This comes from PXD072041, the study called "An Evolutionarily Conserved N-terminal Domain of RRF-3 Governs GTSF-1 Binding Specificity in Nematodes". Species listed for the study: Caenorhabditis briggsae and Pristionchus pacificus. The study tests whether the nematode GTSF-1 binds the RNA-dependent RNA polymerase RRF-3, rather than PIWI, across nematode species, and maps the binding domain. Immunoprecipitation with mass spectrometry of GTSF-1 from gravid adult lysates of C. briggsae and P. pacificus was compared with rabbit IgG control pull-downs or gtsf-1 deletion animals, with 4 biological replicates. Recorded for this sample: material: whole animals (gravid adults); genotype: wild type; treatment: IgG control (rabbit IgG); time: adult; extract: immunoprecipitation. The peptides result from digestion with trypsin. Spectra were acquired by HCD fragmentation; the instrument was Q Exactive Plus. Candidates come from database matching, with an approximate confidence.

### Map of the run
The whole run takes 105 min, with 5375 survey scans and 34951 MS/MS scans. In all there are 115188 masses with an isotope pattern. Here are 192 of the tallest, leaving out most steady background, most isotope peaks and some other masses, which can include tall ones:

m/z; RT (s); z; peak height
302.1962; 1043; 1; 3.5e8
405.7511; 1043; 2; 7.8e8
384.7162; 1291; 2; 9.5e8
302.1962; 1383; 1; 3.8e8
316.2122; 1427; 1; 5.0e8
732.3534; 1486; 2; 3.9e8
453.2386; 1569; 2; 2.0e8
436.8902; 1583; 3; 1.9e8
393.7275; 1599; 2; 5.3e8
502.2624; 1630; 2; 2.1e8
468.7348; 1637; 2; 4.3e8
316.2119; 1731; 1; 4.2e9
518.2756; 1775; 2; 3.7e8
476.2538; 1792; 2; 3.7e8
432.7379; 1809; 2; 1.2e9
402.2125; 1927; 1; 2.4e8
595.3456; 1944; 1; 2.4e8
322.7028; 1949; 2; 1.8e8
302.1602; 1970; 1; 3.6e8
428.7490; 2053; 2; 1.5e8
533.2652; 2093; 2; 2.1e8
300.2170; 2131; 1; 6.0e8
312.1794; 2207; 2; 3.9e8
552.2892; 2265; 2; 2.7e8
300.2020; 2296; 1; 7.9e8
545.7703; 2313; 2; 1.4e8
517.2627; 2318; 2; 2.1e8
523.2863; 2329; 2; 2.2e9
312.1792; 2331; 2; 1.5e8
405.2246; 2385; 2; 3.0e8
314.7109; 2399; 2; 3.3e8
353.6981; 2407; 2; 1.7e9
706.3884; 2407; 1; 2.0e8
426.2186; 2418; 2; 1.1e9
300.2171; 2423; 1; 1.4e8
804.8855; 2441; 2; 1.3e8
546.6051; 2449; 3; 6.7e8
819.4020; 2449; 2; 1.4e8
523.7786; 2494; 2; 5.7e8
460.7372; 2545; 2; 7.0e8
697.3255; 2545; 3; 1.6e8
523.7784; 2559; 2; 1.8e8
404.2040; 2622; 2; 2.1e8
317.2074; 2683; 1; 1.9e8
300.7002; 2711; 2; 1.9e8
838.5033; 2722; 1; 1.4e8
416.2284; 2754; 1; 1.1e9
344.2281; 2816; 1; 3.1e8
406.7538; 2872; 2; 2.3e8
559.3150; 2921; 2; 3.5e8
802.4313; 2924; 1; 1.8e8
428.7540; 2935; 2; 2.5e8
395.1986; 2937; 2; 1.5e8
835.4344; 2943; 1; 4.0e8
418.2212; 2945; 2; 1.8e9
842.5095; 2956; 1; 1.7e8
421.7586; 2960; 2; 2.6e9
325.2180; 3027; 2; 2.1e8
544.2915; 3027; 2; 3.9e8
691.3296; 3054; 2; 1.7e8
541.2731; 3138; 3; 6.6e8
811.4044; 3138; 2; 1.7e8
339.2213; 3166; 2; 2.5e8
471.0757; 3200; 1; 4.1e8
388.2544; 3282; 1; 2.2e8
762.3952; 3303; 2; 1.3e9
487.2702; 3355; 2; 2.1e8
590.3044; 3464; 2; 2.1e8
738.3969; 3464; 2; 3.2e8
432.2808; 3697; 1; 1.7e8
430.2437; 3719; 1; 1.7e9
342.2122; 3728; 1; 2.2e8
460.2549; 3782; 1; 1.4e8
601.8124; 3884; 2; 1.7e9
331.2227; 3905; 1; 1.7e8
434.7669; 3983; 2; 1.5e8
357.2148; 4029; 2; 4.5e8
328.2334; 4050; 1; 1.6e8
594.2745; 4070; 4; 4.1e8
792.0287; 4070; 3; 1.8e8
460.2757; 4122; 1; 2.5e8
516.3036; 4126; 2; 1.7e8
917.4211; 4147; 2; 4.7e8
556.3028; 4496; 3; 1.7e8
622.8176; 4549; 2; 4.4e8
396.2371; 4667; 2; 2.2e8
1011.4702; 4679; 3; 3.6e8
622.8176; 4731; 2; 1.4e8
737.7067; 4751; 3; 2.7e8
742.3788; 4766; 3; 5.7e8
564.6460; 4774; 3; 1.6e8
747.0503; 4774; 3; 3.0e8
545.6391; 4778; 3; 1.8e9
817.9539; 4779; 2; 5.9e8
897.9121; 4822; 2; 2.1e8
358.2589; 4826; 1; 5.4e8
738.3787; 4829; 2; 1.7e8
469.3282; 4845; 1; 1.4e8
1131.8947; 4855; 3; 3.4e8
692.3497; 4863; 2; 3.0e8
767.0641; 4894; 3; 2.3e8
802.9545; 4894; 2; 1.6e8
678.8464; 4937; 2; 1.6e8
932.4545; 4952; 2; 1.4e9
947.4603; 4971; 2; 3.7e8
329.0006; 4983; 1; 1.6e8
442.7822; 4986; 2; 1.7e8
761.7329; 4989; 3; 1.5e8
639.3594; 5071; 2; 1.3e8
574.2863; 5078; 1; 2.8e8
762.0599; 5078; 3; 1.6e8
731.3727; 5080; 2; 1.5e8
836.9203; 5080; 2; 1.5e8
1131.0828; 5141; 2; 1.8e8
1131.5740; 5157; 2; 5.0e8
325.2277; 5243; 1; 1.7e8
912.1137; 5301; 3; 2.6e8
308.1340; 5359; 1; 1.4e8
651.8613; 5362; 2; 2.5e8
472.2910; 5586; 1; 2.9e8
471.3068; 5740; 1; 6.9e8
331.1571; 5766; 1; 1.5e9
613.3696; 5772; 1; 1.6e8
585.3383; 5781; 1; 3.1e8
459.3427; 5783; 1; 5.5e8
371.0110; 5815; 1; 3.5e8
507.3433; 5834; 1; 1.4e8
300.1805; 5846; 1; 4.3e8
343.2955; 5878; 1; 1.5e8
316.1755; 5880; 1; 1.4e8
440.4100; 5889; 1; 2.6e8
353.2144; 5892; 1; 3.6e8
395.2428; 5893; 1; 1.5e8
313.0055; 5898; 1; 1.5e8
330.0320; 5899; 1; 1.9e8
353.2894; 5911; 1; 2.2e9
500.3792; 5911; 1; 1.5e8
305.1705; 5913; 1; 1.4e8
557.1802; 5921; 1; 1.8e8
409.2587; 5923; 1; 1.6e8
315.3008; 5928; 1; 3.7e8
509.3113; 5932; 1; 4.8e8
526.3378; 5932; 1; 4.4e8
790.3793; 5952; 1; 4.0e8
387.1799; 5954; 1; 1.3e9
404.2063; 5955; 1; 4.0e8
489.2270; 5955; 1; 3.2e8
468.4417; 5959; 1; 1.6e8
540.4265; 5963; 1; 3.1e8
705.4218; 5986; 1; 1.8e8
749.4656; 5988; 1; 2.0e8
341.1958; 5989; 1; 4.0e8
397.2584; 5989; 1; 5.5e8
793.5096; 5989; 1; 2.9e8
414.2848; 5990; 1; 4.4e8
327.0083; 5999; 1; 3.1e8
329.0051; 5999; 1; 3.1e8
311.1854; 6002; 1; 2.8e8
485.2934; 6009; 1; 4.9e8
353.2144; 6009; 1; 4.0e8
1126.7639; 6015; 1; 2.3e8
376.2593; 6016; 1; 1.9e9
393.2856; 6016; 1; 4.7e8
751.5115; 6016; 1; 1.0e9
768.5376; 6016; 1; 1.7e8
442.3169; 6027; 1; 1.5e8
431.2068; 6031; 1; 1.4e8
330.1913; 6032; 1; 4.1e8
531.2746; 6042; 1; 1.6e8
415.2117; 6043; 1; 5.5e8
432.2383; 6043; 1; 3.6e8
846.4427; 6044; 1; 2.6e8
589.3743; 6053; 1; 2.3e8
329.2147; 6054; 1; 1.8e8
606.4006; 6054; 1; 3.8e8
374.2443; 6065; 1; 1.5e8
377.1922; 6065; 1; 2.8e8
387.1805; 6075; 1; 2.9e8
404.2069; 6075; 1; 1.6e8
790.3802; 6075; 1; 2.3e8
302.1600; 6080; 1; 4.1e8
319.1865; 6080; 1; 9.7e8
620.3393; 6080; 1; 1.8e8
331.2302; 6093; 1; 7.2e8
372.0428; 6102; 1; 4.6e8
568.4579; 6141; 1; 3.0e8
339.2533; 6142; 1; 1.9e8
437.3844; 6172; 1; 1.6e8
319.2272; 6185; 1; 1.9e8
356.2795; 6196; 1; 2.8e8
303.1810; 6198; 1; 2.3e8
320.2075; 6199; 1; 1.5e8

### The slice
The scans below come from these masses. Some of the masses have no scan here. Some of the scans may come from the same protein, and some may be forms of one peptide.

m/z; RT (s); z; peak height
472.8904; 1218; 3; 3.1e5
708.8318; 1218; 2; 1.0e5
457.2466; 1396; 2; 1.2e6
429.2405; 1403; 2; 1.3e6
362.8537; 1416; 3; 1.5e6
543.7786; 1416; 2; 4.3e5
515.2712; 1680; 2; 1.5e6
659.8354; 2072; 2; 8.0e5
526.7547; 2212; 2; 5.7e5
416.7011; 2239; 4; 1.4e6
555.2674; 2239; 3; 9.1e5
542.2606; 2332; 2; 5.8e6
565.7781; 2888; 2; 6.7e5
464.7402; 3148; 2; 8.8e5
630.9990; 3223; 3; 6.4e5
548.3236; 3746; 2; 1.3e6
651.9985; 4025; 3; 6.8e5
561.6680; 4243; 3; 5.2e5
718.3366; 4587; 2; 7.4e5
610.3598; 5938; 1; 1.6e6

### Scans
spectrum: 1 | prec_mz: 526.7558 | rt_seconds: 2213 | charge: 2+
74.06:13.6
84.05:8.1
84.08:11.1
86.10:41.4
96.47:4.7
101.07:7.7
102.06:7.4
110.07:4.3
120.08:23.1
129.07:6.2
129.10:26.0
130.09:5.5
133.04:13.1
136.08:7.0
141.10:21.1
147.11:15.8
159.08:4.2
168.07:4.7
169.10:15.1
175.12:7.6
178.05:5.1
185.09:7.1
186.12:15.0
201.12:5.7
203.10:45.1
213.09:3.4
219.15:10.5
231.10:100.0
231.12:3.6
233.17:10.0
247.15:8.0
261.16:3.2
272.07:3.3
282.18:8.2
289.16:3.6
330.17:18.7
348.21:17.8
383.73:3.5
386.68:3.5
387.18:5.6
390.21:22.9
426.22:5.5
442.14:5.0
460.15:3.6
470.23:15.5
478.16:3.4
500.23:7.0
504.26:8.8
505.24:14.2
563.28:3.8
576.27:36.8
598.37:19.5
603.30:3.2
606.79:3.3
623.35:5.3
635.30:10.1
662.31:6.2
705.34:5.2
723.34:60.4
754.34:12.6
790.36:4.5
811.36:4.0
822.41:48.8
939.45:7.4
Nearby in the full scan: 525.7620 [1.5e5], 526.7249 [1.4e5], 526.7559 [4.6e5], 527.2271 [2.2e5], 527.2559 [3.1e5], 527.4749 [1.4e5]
Peaks accounted for: 231.10 b2 | 723.34 y7 | 822.41 y8 | 203.10 a2 | 576.27 y6 | 120.08 Imm-F | 390.21 y4 | 330.17 b3 | 505.24 y5 | 74.06 a1 | 219.15 internal VF-CO | 84.05 Imm-E-H2O | 247.15 internal VF | 175.12 y1 | 102.06 Imm-E | 159.08 internal SA | 213.09 b2-H2O
Putative peptide: TEVFADGSAR
ID confidence: 99%
Source protein: Ketn-1 (WBGene00115220, A0A2A6C1B7, Pristionchus pacificus)

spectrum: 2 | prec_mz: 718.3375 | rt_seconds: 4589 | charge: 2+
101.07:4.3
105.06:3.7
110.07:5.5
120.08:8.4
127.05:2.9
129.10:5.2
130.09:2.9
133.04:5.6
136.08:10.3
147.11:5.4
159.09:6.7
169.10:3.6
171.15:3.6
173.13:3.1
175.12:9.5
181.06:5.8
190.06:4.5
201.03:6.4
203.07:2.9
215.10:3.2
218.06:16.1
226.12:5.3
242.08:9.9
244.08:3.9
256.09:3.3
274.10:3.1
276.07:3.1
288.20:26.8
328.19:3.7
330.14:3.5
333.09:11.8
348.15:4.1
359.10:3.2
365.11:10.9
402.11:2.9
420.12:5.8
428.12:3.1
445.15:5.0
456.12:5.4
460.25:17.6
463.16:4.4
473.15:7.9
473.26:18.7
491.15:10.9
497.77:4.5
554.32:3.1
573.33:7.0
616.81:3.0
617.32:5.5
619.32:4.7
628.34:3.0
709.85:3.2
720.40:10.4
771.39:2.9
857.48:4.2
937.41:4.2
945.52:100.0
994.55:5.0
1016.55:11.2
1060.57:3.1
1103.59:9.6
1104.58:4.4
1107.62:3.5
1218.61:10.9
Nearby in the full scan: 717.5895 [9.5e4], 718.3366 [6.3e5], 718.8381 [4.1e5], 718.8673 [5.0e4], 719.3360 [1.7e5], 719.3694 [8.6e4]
Peaks accounted for: 945.52 y8 | 288.20 y2 | 473.26 y8(2+) | 460.25 y4 | 218.06 b2 | 333.09 b3 | 1016.55 y9 | 491.15 b5 | 1218.61 y11 | 720.40 y6 | 1103.59 y10 | 175.12 y1 | 120.08 Imm-F | 473.15 b5-H2O | 573.33 y5 | 420.12 b4 | 133.04 Imm-C(cam) | 226.12 internal PQ | 190.06 a2 | 463.16 a5 | 101.07 Imm-Q | 169.10 internal AP | 256.09 internal DSA-H2O | 276.07 internal C(cam)D | 274.10 internal DSA | 402.11 b4-H2O | 203.07 internal DS
Putative peptide: GC(cam)DSAPQFIGDLR
ID confidence: 99%
Source protein: Ketn-1 (WBGene00115220, A0A2A6C1B7, Pristionchus pacificus)

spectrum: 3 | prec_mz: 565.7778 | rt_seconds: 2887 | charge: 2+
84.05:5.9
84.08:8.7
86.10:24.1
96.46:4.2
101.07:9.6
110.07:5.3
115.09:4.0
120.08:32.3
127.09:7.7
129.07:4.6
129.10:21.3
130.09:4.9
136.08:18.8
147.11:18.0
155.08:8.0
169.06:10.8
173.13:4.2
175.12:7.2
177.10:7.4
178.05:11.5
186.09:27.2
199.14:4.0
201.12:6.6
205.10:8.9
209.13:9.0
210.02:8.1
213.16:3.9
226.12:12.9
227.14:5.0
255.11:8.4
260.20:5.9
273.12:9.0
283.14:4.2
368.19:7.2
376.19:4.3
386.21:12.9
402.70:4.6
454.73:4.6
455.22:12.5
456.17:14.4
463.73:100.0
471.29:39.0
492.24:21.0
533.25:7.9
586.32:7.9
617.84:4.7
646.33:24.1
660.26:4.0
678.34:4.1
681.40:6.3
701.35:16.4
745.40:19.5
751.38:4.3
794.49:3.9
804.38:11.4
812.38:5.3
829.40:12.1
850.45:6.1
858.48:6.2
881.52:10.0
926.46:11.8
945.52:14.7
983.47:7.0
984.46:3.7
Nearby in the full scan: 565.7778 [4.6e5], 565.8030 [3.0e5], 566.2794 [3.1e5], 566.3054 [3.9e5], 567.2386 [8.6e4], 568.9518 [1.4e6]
Peaks accounted for: 463.73 y8(2+) | 471.29 y4 | 120.08 Imm-F | 86.10 Imm-L/I | 129.10 y1-H2O | 492.24 y9(2+) | 147.11 y1 | 701.35 y6 | 456.17 internal PQDD | 226.12 internal PQ | 455.22 y8-NH3(2+) | 829.40 y7 | 926.46 y8 | 101.07 Imm-Q | 205.10 b2 | 84.08 Imm-K-NH3 | 155.08 internal GP | 586.32 y5 | 127.09 internal GP-CO | 177.10 a2 | 983.47 y9 | 84.05 Imm-Q-NH3 | 260.20 y2 | 812.38 y7-NH3 | 130.09 y1-NH3 | 454.73 y8-H2O(2+) | 283.14 internal GPQ | 660.26 b6
Putative peptide: FGPQDDPNLK
ID confidence: 99%
Source protein: Ketn-1 (WBGene00115220, A0A2A6C1B7, Pristionchus pacificus)

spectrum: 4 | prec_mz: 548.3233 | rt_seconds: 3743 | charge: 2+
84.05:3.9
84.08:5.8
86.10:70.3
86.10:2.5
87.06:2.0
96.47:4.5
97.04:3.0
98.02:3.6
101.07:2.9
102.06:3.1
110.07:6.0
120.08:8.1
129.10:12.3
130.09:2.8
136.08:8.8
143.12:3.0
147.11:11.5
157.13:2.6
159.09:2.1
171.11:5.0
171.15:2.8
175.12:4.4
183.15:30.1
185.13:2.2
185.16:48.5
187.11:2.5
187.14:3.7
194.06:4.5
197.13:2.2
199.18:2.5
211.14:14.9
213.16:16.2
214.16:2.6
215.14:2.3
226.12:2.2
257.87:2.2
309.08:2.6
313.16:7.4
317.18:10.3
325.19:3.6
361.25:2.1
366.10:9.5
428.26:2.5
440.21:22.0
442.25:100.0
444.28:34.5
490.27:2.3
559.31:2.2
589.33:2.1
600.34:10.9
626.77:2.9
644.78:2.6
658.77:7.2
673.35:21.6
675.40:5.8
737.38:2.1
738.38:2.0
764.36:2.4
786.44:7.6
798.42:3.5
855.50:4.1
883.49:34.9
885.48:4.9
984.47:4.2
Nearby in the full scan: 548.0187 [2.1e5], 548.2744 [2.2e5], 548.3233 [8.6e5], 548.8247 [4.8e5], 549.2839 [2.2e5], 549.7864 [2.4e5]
Peaks accounted for: 442.25 y8(2+) | 86.10 Imm-L/I | 185.16 a2 | 883.49 y8 | 444.28 y4 | 183.15 internal PI-CO | 440.21 internal PIND | 673.35 y6 | 213.16 b2 | 211.14 internal PI | 129.10 y1-H2O | 147.11 y1 | 786.44 y7 | 84.08 Imm-K-NH3 | 325.19 internal PIN | 130.09 y1-NH3 | 559.31 y5 | 197.13 internal VP | 87.06 Imm-N
Putative peptide: LVPINDPSLK
ID confidence: 99%
Source protein: Ketn-1 (WBGene00115220, A0A2A6C1B7, Pristionchus pacificus)

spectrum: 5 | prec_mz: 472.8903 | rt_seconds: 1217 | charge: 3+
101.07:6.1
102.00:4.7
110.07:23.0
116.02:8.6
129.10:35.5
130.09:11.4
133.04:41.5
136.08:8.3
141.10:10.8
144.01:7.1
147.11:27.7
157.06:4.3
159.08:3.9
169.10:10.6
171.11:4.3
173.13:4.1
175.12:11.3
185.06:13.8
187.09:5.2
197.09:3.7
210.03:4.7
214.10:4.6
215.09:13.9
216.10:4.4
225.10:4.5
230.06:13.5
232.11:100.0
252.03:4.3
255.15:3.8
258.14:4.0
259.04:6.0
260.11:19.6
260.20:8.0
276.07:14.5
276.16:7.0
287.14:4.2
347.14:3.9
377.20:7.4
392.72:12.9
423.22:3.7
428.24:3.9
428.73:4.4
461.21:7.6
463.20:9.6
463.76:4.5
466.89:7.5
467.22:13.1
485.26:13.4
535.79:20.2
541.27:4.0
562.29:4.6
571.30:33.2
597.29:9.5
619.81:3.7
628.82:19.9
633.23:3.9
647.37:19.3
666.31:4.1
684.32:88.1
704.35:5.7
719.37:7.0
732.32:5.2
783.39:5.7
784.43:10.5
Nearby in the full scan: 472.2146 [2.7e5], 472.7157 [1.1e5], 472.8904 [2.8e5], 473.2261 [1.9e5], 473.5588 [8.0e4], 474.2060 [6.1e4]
Peaks accounted for: 133.04 a1 | 129.10 y1-H2O | 571.30 y11(2+) | 147.11 y1 | 110.07 Imm-H | 535.79 y10(2+) | 628.82 y12(2+) | 647.37 y6 | 276.07 b2 | 485.26 y9(2+) | 467.22 precursor-NH3(3+) | 392.72 y7(2+) | 130.09 y1-NH3 | 784.43 y7 | 260.20 y2 | 466.89 precursor-H2O(3+) | 101.07 Imm-Q | 562.29 y11-H2O(2+) | 287.14 internal ATN | 428.24 y8(2+) | 633.23 b6 | 619.81 y12-H2O(2+)
Putative peptide: C(cam)DATNAHGTTQLK
ID confidence: 99%
Source protein: Ketn-1 (WBGene00115220, A0A2A6C1B7, Pristionchus pacificus)

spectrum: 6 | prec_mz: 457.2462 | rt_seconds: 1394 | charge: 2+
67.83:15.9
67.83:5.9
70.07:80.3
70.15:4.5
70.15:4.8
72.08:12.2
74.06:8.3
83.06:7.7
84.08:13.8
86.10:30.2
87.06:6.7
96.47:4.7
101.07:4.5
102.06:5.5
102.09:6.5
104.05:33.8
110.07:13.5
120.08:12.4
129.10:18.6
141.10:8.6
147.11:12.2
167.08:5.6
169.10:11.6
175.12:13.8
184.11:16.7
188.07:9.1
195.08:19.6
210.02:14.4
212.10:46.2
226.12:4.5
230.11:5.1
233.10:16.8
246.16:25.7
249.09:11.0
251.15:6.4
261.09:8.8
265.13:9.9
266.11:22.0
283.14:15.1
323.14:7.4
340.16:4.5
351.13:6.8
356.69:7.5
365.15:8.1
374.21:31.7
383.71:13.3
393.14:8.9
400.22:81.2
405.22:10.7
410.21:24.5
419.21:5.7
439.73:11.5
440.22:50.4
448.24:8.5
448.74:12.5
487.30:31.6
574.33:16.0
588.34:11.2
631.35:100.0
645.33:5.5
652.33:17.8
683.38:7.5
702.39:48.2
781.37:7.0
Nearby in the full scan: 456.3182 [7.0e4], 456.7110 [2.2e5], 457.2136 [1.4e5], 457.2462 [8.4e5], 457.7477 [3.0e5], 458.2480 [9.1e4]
Peaks accounted for: 631.35 y6 | 400.22 y8(2+) | 70.07 Imm-P | 702.39 y7 | 212.10 b2 | 374.21 y3 | 487.30 y4 | 86.10 Imm-L/I | 246.16 y2 | 266.11 b3-NH3 | 195.08 b2-NH3 | 184.11 a2 | 574.33 y5 | 283.14 b3 | 175.12 y1 | 448.74 precursor-NH3(2+) | 169.10 internal PA | 265.13 b3-H2O | 141.10 internal PA-CO | 448.24 precursor-H2O(2+) | 323.14 b4-NH3 | 87.06 a1 | 226.12 internal PAG | 340.16 b4 | 101.07 Imm-Q
Putative peptide: NPAGSIQAR
ID confidence: 99%
Source protein: Ketn-1 (WBGene00115220, A0A2A6C1B7, Pristionchus pacificus)

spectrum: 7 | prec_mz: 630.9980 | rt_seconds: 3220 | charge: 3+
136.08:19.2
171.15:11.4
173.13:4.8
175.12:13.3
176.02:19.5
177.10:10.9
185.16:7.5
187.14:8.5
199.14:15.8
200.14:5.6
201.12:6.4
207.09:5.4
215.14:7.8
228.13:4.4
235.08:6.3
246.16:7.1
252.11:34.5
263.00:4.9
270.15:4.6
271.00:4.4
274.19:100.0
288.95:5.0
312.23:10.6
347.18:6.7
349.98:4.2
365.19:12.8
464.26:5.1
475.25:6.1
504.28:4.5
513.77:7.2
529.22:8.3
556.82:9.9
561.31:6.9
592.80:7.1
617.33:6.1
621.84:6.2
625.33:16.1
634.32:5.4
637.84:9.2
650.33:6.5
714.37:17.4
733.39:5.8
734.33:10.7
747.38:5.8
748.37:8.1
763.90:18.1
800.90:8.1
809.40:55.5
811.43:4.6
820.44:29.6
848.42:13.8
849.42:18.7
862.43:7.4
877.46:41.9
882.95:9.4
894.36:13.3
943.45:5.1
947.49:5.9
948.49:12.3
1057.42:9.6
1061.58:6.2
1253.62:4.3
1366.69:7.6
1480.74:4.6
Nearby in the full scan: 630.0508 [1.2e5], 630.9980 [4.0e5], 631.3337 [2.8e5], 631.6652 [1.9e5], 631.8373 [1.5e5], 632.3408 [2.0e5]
Peaks accounted for: 274.19 y2 | 809.40 b15(2+) | 877.46 y16(2+) | 252.11 b2 | 820.44 y15(2+) | 763.90 y14(2+) | 714.37 y13(2+) | 625.33 precursor-NH3(3+) | 175.12 y1 | 365.19 b3 | 637.84 b12(2+) | 800.90 b15-NH3(2+) | 347.18 b3-H2O | 650.33 y12(2+) | 235.08 b2-NH3 | 475.25 b9(2+) | 617.33 y5 | 200.14 internal NL-CO | 464.26 b4 | 228.13 internal NL
Putative peptide: HNLVQSGGRPLDVEDVR
ID confidence: 99%
Source protein: Ketn-1 (WBGene00115220, A0A2A6C1B7, Pristionchus pacificus)

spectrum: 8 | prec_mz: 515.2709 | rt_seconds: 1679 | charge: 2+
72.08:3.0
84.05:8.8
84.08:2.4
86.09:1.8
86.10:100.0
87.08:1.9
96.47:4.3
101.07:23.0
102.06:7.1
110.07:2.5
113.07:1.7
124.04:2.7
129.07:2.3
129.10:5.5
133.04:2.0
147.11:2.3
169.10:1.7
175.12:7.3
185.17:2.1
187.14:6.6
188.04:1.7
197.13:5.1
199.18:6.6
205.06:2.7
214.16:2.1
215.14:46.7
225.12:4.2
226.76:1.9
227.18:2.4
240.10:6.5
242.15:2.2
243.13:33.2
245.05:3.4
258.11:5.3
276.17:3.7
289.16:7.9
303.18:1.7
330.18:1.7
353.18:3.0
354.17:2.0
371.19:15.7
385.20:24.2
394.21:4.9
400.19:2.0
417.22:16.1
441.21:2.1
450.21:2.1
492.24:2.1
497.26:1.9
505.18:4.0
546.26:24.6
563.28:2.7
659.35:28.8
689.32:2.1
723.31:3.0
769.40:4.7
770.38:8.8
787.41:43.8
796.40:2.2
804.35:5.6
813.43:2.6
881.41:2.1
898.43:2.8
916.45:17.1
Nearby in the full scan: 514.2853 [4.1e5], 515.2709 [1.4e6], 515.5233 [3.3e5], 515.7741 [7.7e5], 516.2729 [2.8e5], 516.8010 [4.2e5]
Peaks accounted for: 86.10 Imm-L/I | 215.14 a2 | 787.41 y6 | 243.13 b2 | 659.35 y5 | 546.26 y4 | 385.20 y6-H2O(2+) | 101.07 Imm-Q | 916.45 y7 | 417.22 y3 | 371.19 b3 | 84.05 Imm-E-H2O | 770.38 y6-NH3 | 289.16 y2 | 175.12 y1 | 102.06 Imm-E | 240.10 internal EQ-H2O | 258.11 internal EQ | 394.21 y6(2+) | 769.40 y6-H2O | 225.12 b2-H2O | 353.18 b3-H2O | 898.43 y7-H2O | 242.15 internal QL | 450.21 y7-NH3(2+) | 214.16 internal QL-CO | 400.19 y3-NH3 | 354.17 b3-NH3 | 330.18 y5(2+)
Putative peptide: IEQLEQNR
ID confidence: 99%
Source protein: Ketn-1 (WBGene00115220, A0A2A6C1B7, Pristionchus pacificus)

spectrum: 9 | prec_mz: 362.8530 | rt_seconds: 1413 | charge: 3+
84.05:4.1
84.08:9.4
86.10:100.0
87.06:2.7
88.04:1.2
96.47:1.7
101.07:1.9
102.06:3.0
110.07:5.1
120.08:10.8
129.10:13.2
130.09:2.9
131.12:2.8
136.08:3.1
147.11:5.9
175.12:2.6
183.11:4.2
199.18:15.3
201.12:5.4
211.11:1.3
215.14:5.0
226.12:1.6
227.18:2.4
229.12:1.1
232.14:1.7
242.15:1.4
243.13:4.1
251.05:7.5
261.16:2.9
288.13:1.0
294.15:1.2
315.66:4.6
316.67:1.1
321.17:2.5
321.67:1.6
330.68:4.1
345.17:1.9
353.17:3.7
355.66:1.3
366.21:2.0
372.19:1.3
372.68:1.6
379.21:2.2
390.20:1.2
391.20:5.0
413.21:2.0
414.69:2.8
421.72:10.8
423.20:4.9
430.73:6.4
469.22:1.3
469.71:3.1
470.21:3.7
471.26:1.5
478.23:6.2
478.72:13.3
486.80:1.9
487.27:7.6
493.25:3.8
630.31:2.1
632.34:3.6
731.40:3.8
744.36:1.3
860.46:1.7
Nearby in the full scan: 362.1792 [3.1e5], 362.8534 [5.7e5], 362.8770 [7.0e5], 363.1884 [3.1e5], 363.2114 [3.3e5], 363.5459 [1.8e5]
Peaks accounted for: 86.10 Imm-L/I | 478.72 y8-NH3(2+) | 120.08 Imm-F | 478.23 y8-H2O(2+) | 110.07 Imm-H | 423.20 y7(2+) | 315.66 y5(2+) | 84.05 Imm-Q-NH3 | 493.25 y4 | 414.69 y7-NH3(2+) | 87.06 Imm-N | 175.12 y1 | 379.21 y3 | 630.31 y5 | 101.07 Imm-Q | 232.14 y2 | 372.68 y6(2+) | 242.15 b2 | 744.36 y6
Putative peptide: IQTNHNFGR
ID confidence: 99%
Source protein: Ketn-1 (WBGene00115220, A0A2A6C1B7, Pristionchus pacificus)

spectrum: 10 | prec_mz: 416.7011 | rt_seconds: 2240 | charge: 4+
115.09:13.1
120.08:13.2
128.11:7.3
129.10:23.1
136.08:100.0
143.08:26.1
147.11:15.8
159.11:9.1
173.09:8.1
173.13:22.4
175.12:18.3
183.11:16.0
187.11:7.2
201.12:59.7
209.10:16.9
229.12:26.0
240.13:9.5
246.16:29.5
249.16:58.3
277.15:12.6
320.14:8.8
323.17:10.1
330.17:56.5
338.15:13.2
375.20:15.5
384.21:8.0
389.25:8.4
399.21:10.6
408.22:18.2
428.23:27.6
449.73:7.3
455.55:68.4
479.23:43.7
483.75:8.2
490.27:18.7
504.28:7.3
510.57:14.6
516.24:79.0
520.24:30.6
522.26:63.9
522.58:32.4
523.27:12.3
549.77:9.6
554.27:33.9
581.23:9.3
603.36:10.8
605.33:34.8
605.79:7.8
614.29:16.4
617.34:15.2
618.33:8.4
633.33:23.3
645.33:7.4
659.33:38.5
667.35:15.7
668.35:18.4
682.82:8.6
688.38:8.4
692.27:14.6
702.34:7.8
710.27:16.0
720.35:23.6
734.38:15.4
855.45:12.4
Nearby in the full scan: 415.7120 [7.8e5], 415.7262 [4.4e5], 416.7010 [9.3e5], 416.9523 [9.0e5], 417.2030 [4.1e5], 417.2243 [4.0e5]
Peaks accounted for: 455.55 y11(3+) | 201.12 a2 | 330.17 y5(2+) | 479.23 y12(3+) | 659.33 y5 | 246.16 y2 | 428.23 y7(2+) | 229.12 b2 | 175.12 y1 | 614.29 y10(2+) | 375.20 y3 | 338.15 internal EAH | 120.08 Imm-F | 855.45 y7 | 549.77 y9(2+) | 320.14 internal EAH-H2O | 682.82 y11(2+) | 483.75 y8-H2O(2+)
Putative peptide: VEAHENEPVHFEAR
ID confidence: 99%
Source protein: Ketn-1 (WBGene00115220, A0A2A6C1B7, Pristionchus pacificus)

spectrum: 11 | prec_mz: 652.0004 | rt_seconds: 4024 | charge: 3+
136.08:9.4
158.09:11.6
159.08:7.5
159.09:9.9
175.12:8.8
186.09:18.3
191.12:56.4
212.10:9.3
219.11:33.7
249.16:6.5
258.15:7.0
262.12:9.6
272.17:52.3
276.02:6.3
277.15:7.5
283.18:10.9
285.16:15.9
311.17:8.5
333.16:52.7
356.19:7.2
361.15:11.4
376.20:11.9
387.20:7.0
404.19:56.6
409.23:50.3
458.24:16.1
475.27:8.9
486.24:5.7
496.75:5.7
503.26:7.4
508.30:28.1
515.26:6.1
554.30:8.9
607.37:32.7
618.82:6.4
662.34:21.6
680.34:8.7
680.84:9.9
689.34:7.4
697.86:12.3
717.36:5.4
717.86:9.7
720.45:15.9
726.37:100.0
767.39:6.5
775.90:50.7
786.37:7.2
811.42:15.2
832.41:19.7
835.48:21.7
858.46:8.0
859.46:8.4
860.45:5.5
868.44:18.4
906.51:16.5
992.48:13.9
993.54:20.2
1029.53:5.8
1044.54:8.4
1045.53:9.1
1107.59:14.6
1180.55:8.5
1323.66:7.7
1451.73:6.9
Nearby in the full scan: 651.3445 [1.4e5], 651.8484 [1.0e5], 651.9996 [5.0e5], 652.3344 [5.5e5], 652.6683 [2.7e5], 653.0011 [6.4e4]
Peaks accounted for: 726.37 y14(2+) | 404.19 b4 | 191.12 a2 | 333.16 b3 | 272.17 y2 | 775.90 y15(2+) | 409.23 y3 | 219.11 b2 | 607.37 y5 | 508.30 y4 | 835.48 y7 | 662.34 y12(2+) | 868.44 y17(2+) | 186.09 internal NA | 906.51 y8 | 720.45 y6 | 285.16 internal NAV | 811.42 y16(2+) | 1107.59 y10 | 697.86 y13(2+) | 376.20 a4 | 158.09 y1-NH3 | 717.86 y14-NH3(2+) | 262.12 internal FN | 475.27 a5 | 554.30 y10(2+) | 175.12 y1 | 1323.66 y12 | 159.08 internal AS | 689.34 y13-NH3(2+) | 503.26 b5 | 1451.73 y14 | 767.39 y15-NH3(2+) | 618.82 y11(2+) | 486.24 b5-NH3 | 717.36 y14-H2O(2+)
Putative peptide: AFNAVGASENSADIVVHPR
ID confidence: 99%
Source protein: Ketn-1 (WBGene00115220, A0A2A6C1B7, Pristionchus pacificus)

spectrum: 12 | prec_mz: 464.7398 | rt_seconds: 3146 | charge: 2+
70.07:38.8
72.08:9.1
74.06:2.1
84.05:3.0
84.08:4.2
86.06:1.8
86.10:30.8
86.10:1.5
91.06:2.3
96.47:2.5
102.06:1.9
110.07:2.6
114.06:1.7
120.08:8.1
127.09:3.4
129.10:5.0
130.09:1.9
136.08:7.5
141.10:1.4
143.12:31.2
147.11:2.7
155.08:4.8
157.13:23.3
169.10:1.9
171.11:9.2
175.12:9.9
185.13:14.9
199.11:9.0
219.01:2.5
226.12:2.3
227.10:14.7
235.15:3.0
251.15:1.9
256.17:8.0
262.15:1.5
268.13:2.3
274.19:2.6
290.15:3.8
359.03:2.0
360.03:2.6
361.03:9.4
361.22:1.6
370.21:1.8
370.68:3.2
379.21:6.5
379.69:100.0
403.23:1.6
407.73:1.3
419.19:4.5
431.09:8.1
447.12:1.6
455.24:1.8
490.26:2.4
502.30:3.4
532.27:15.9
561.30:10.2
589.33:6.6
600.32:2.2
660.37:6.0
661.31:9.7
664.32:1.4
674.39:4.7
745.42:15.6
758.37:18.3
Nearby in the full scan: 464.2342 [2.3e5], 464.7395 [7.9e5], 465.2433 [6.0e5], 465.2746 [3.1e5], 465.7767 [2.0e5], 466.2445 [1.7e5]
Peaks accounted for: 379.69 y6(2+) | 70.07 Imm-P | 143.12 a2 | 86.10 Imm-L/I | 758.37 y6 | 532.27 y4 | 227.10 internal PE | 175.12 y1 | 661.31 y5 | 171.11 b2 | 199.11 internal PE-CO | 419.19 y3 | 290.15 y2 | 370.68 y6-H2O(2+) | 84.05 Imm-E-H2O | 102.06 Imm-E
Putative peptide: GLPEIEDR
ID confidence: 90%
Source protein: Ketn-1 (WBGene00115220, A0A2A6C1B7, Pristionchus pacificus)

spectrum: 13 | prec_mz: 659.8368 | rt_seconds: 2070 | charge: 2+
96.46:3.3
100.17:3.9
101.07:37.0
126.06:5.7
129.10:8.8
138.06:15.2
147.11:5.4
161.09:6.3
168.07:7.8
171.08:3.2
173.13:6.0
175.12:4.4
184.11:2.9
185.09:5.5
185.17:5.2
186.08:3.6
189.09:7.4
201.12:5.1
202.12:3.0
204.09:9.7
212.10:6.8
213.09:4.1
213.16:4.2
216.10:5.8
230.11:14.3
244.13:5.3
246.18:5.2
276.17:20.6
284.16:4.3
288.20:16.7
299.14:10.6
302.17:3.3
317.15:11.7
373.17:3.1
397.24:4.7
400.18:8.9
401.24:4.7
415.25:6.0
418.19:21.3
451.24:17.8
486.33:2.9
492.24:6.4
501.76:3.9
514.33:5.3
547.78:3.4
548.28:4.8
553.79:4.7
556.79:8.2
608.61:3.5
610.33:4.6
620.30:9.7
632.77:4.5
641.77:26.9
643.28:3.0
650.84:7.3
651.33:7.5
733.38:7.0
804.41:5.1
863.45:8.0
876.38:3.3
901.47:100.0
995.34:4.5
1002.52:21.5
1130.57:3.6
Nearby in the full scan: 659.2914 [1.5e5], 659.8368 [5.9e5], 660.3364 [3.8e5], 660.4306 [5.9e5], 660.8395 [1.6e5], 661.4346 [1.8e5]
Peaks accounted for: 901.47 y8 | 101.07 Imm-Q | 1002.52 y9 | 418.19 b4 | 276.17 y2 | 451.24 y8(2+) | 230.11 internal QT | 317.15 b3 | 299.14 b3-H2O | 620.30 y5 | 400.18 b4-H2O | 556.79 y10-H2O(2+) | 651.33 precursor-H2O(2+) 13C | 189.09 b2 | 650.84 precursor-H2O(2+) | 733.38 y6 | 212.10 internal QT-H2O | 492.24 y4 | 161.09 a2 | 216.10 internal SQ | 804.41 y7 | 175.12 y1 | 501.76 y9(2+) | 1130.57 y10 | 171.08 b2-H2O | 202.12 internal QT-CO
Putative peptide: TSQTPALQTDTR
ID confidence: 99%
Source protein: Ketn-1 (WBGene00115220, A0A2A6C1B7, Pristionchus pacificus)

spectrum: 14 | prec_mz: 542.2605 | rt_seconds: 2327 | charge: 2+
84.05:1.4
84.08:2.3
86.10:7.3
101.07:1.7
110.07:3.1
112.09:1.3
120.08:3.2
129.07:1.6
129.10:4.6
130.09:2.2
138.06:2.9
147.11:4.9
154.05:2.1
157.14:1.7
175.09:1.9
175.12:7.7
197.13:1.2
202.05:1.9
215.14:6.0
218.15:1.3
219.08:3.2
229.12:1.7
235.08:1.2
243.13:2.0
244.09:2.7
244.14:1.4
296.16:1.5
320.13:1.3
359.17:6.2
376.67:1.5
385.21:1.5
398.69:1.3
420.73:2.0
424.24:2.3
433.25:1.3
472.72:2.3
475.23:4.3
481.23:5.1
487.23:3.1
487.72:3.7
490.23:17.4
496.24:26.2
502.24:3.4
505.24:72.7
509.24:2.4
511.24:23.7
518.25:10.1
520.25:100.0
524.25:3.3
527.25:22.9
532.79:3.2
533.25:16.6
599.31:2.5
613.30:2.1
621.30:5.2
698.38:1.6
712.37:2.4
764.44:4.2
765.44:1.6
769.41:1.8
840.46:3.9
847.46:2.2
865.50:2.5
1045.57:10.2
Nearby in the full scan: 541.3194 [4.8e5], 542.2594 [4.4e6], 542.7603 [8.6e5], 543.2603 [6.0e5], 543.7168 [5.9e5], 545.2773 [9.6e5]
Peaks accounted for: 533.25 precursor-H2O(2+) | 147.11 y1 | 129.10 y1-H2O | 120.08 Imm-F | 244.09 b3 | 712.37 y6 | 130.09 y1-NH3 | 613.30 y5 | 129.07 b2 | 218.15 y2
Putative peptide: AGDQVM(ox)FTAK
ID confidence: 90%
Source protein: Ketn-1 (WBGene00115220, A0A2A6C1B7, Pristionchus pacificus)

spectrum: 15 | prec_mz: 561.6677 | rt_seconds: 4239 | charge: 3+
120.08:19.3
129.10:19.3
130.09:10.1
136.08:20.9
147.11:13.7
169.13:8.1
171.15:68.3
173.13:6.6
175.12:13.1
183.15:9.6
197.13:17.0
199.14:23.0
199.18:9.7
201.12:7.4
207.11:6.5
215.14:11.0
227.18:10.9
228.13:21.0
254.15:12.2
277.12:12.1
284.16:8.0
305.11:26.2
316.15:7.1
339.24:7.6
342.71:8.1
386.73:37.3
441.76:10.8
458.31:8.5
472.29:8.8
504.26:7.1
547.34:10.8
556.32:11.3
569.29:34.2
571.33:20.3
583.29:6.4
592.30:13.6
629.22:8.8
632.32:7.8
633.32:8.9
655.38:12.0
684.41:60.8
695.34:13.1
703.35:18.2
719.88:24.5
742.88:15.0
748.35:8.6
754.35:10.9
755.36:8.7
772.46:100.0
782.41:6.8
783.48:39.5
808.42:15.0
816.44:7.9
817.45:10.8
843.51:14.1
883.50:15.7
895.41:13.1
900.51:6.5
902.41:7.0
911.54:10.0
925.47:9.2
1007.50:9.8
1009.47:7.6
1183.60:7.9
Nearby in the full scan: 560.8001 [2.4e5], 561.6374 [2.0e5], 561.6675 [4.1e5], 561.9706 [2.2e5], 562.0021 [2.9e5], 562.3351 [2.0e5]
Peaks accounted for: 772.46 y7 | 684.41 b6 | 783.48 b7 | 386.73 y7(2+) | 571.33 b5 | 120.08 Imm-F | 129.10 y1-H2O | 883.50 y8-NH3 | 147.11 y1 | 655.38 internal PPTFLV | 556.32 internal PPTFL | 215.14 y4-NH3(2+) | 441.76 y8-H2O(2+) | 547.34 y5 | 130.09 y1-NH3 | 911.54 b8 | 342.71 b6(2+) | 900.51 y8
Putative peptide: KPPTFLVQPQTVTVK
ID confidence: 90%
Source protein: Ketn-1 (WBGene00115220, A0A2A6C1B7, Pristionchus pacificus)

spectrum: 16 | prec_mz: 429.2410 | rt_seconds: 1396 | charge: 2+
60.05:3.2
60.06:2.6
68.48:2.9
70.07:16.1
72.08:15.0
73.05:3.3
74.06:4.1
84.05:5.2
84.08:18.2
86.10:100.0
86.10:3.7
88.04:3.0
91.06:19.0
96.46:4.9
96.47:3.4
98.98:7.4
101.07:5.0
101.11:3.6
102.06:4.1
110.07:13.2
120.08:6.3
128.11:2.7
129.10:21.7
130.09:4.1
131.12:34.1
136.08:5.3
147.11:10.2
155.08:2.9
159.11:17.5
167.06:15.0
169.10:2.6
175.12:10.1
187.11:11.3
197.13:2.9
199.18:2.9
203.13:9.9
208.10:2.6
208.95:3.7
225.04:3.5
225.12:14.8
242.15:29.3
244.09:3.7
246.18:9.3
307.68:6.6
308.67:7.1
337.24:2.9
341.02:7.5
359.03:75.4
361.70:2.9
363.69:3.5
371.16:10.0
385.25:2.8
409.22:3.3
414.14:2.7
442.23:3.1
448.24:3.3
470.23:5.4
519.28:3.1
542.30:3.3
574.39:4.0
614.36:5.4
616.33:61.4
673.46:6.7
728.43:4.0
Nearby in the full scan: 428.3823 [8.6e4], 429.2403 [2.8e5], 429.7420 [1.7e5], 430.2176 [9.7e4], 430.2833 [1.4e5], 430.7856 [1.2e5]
Peaks accounted for: 86.10 Imm-L/I | 616.33 y6 | 242.15 b2 | 129.10 y1-H2O | 84.08 Imm-K-NH3 | 70.07 Imm-P | 72.08 Imm-V | 225.12 b2-NH3 | 147.11 y1 | 371.16 internal PASD | 246.18 y2 | 308.67 y6(2+) | 470.23 internal PASDV | 84.05 Imm-Q-NH3 | 101.07 Imm-Q | 130.09 y1-NH3 | 101.11 Imm-K | 363.69 y7-H2O(2+) | 448.24 y4 | 60.05 Imm-S | 519.28 y5 | 88.04 Imm-D | 169.10 internal PA
Putative peptide: LQPASDVK
ID confidence: 80%
Source protein: Ketn-1 (WBGene00115220, A0A2A6C1B7, Pristionchus pacificus), if the peptide is right

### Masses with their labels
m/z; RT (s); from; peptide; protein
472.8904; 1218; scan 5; C(cam)DATNAHGTTQLK; Ketn-1 (A0A2A6C1B7)
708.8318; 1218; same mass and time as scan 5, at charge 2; C(cam)DATNAHGTTQLK; Ketn-1 (A0A2A6C1B7)
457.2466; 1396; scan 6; NPAGSIQAR; Ketn-1 (A0A2A6C1B7)
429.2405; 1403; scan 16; LQPASDVK (uncertain); Ketn-1 (A0A2A6C1B7), if the peptide is right
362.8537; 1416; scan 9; IQTNHNFGR; Ketn-1 (A0A2A6C1B7)
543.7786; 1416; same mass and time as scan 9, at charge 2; IQTNHNFGR; Ketn-1 (A0A2A6C1B7)
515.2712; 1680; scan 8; IEQLEQNR; Ketn-1 (A0A2A6C1B7)
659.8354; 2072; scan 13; TSQTPALQTDTR; Ketn-1 (A0A2A6C1B7)
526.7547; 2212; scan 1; TEVFADGSAR; Ketn-1 (A0A2A6C1B7)
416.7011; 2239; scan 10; VEAHENEPVHFEAR; Ketn-1 (A0A2A6C1B7)
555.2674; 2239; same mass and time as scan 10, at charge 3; VEAHENEPVHFEAR; Ketn-1 (A0A2A6C1B7)
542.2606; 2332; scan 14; AGDQVM(ox)FTAK; Ketn-1 (A0A2A6C1B7)
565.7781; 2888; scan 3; FGPQDDPNLK; Ketn-1 (A0A2A6C1B7)
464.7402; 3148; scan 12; GLPEIEDR; Ketn-1 (A0A2A6C1B7)
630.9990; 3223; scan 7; HNLVQSGGRPLDVEDVR; Ketn-1 (A0A2A6C1B7)
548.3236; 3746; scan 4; LVPINDPSLK; Ketn-1 (A0A2A6C1B7)
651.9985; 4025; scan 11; AFNAVGASENSADIVVHPR; Ketn-1 (A0A2A6C1B7)
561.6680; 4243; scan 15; KPPTFLVQPQTVTVK; Ketn-1 (A0A2A6C1B7)
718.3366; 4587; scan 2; GC(cam)DSAPQFIGDLR; Ketn-1 (A0A2A6C1B7)
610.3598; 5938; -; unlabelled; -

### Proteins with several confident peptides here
- Scans 1, 2, 3, 4, 5, 6, 7, 8, 9, 10, 11, 12, 13, 14 and 15: 15 peptides of Ketn-1 (WBGene00115220, A0A2A6C1B7, Pristionchus pacificus). These scans cover residues 320-344, 370-379, 399-407, 567-579, 647-656, 773-782, 826-861, 923-931, 966-977, 1022-1035, 1123-1130 and 1133-1153 of its 4883 residues. Scan 16 may belong here too.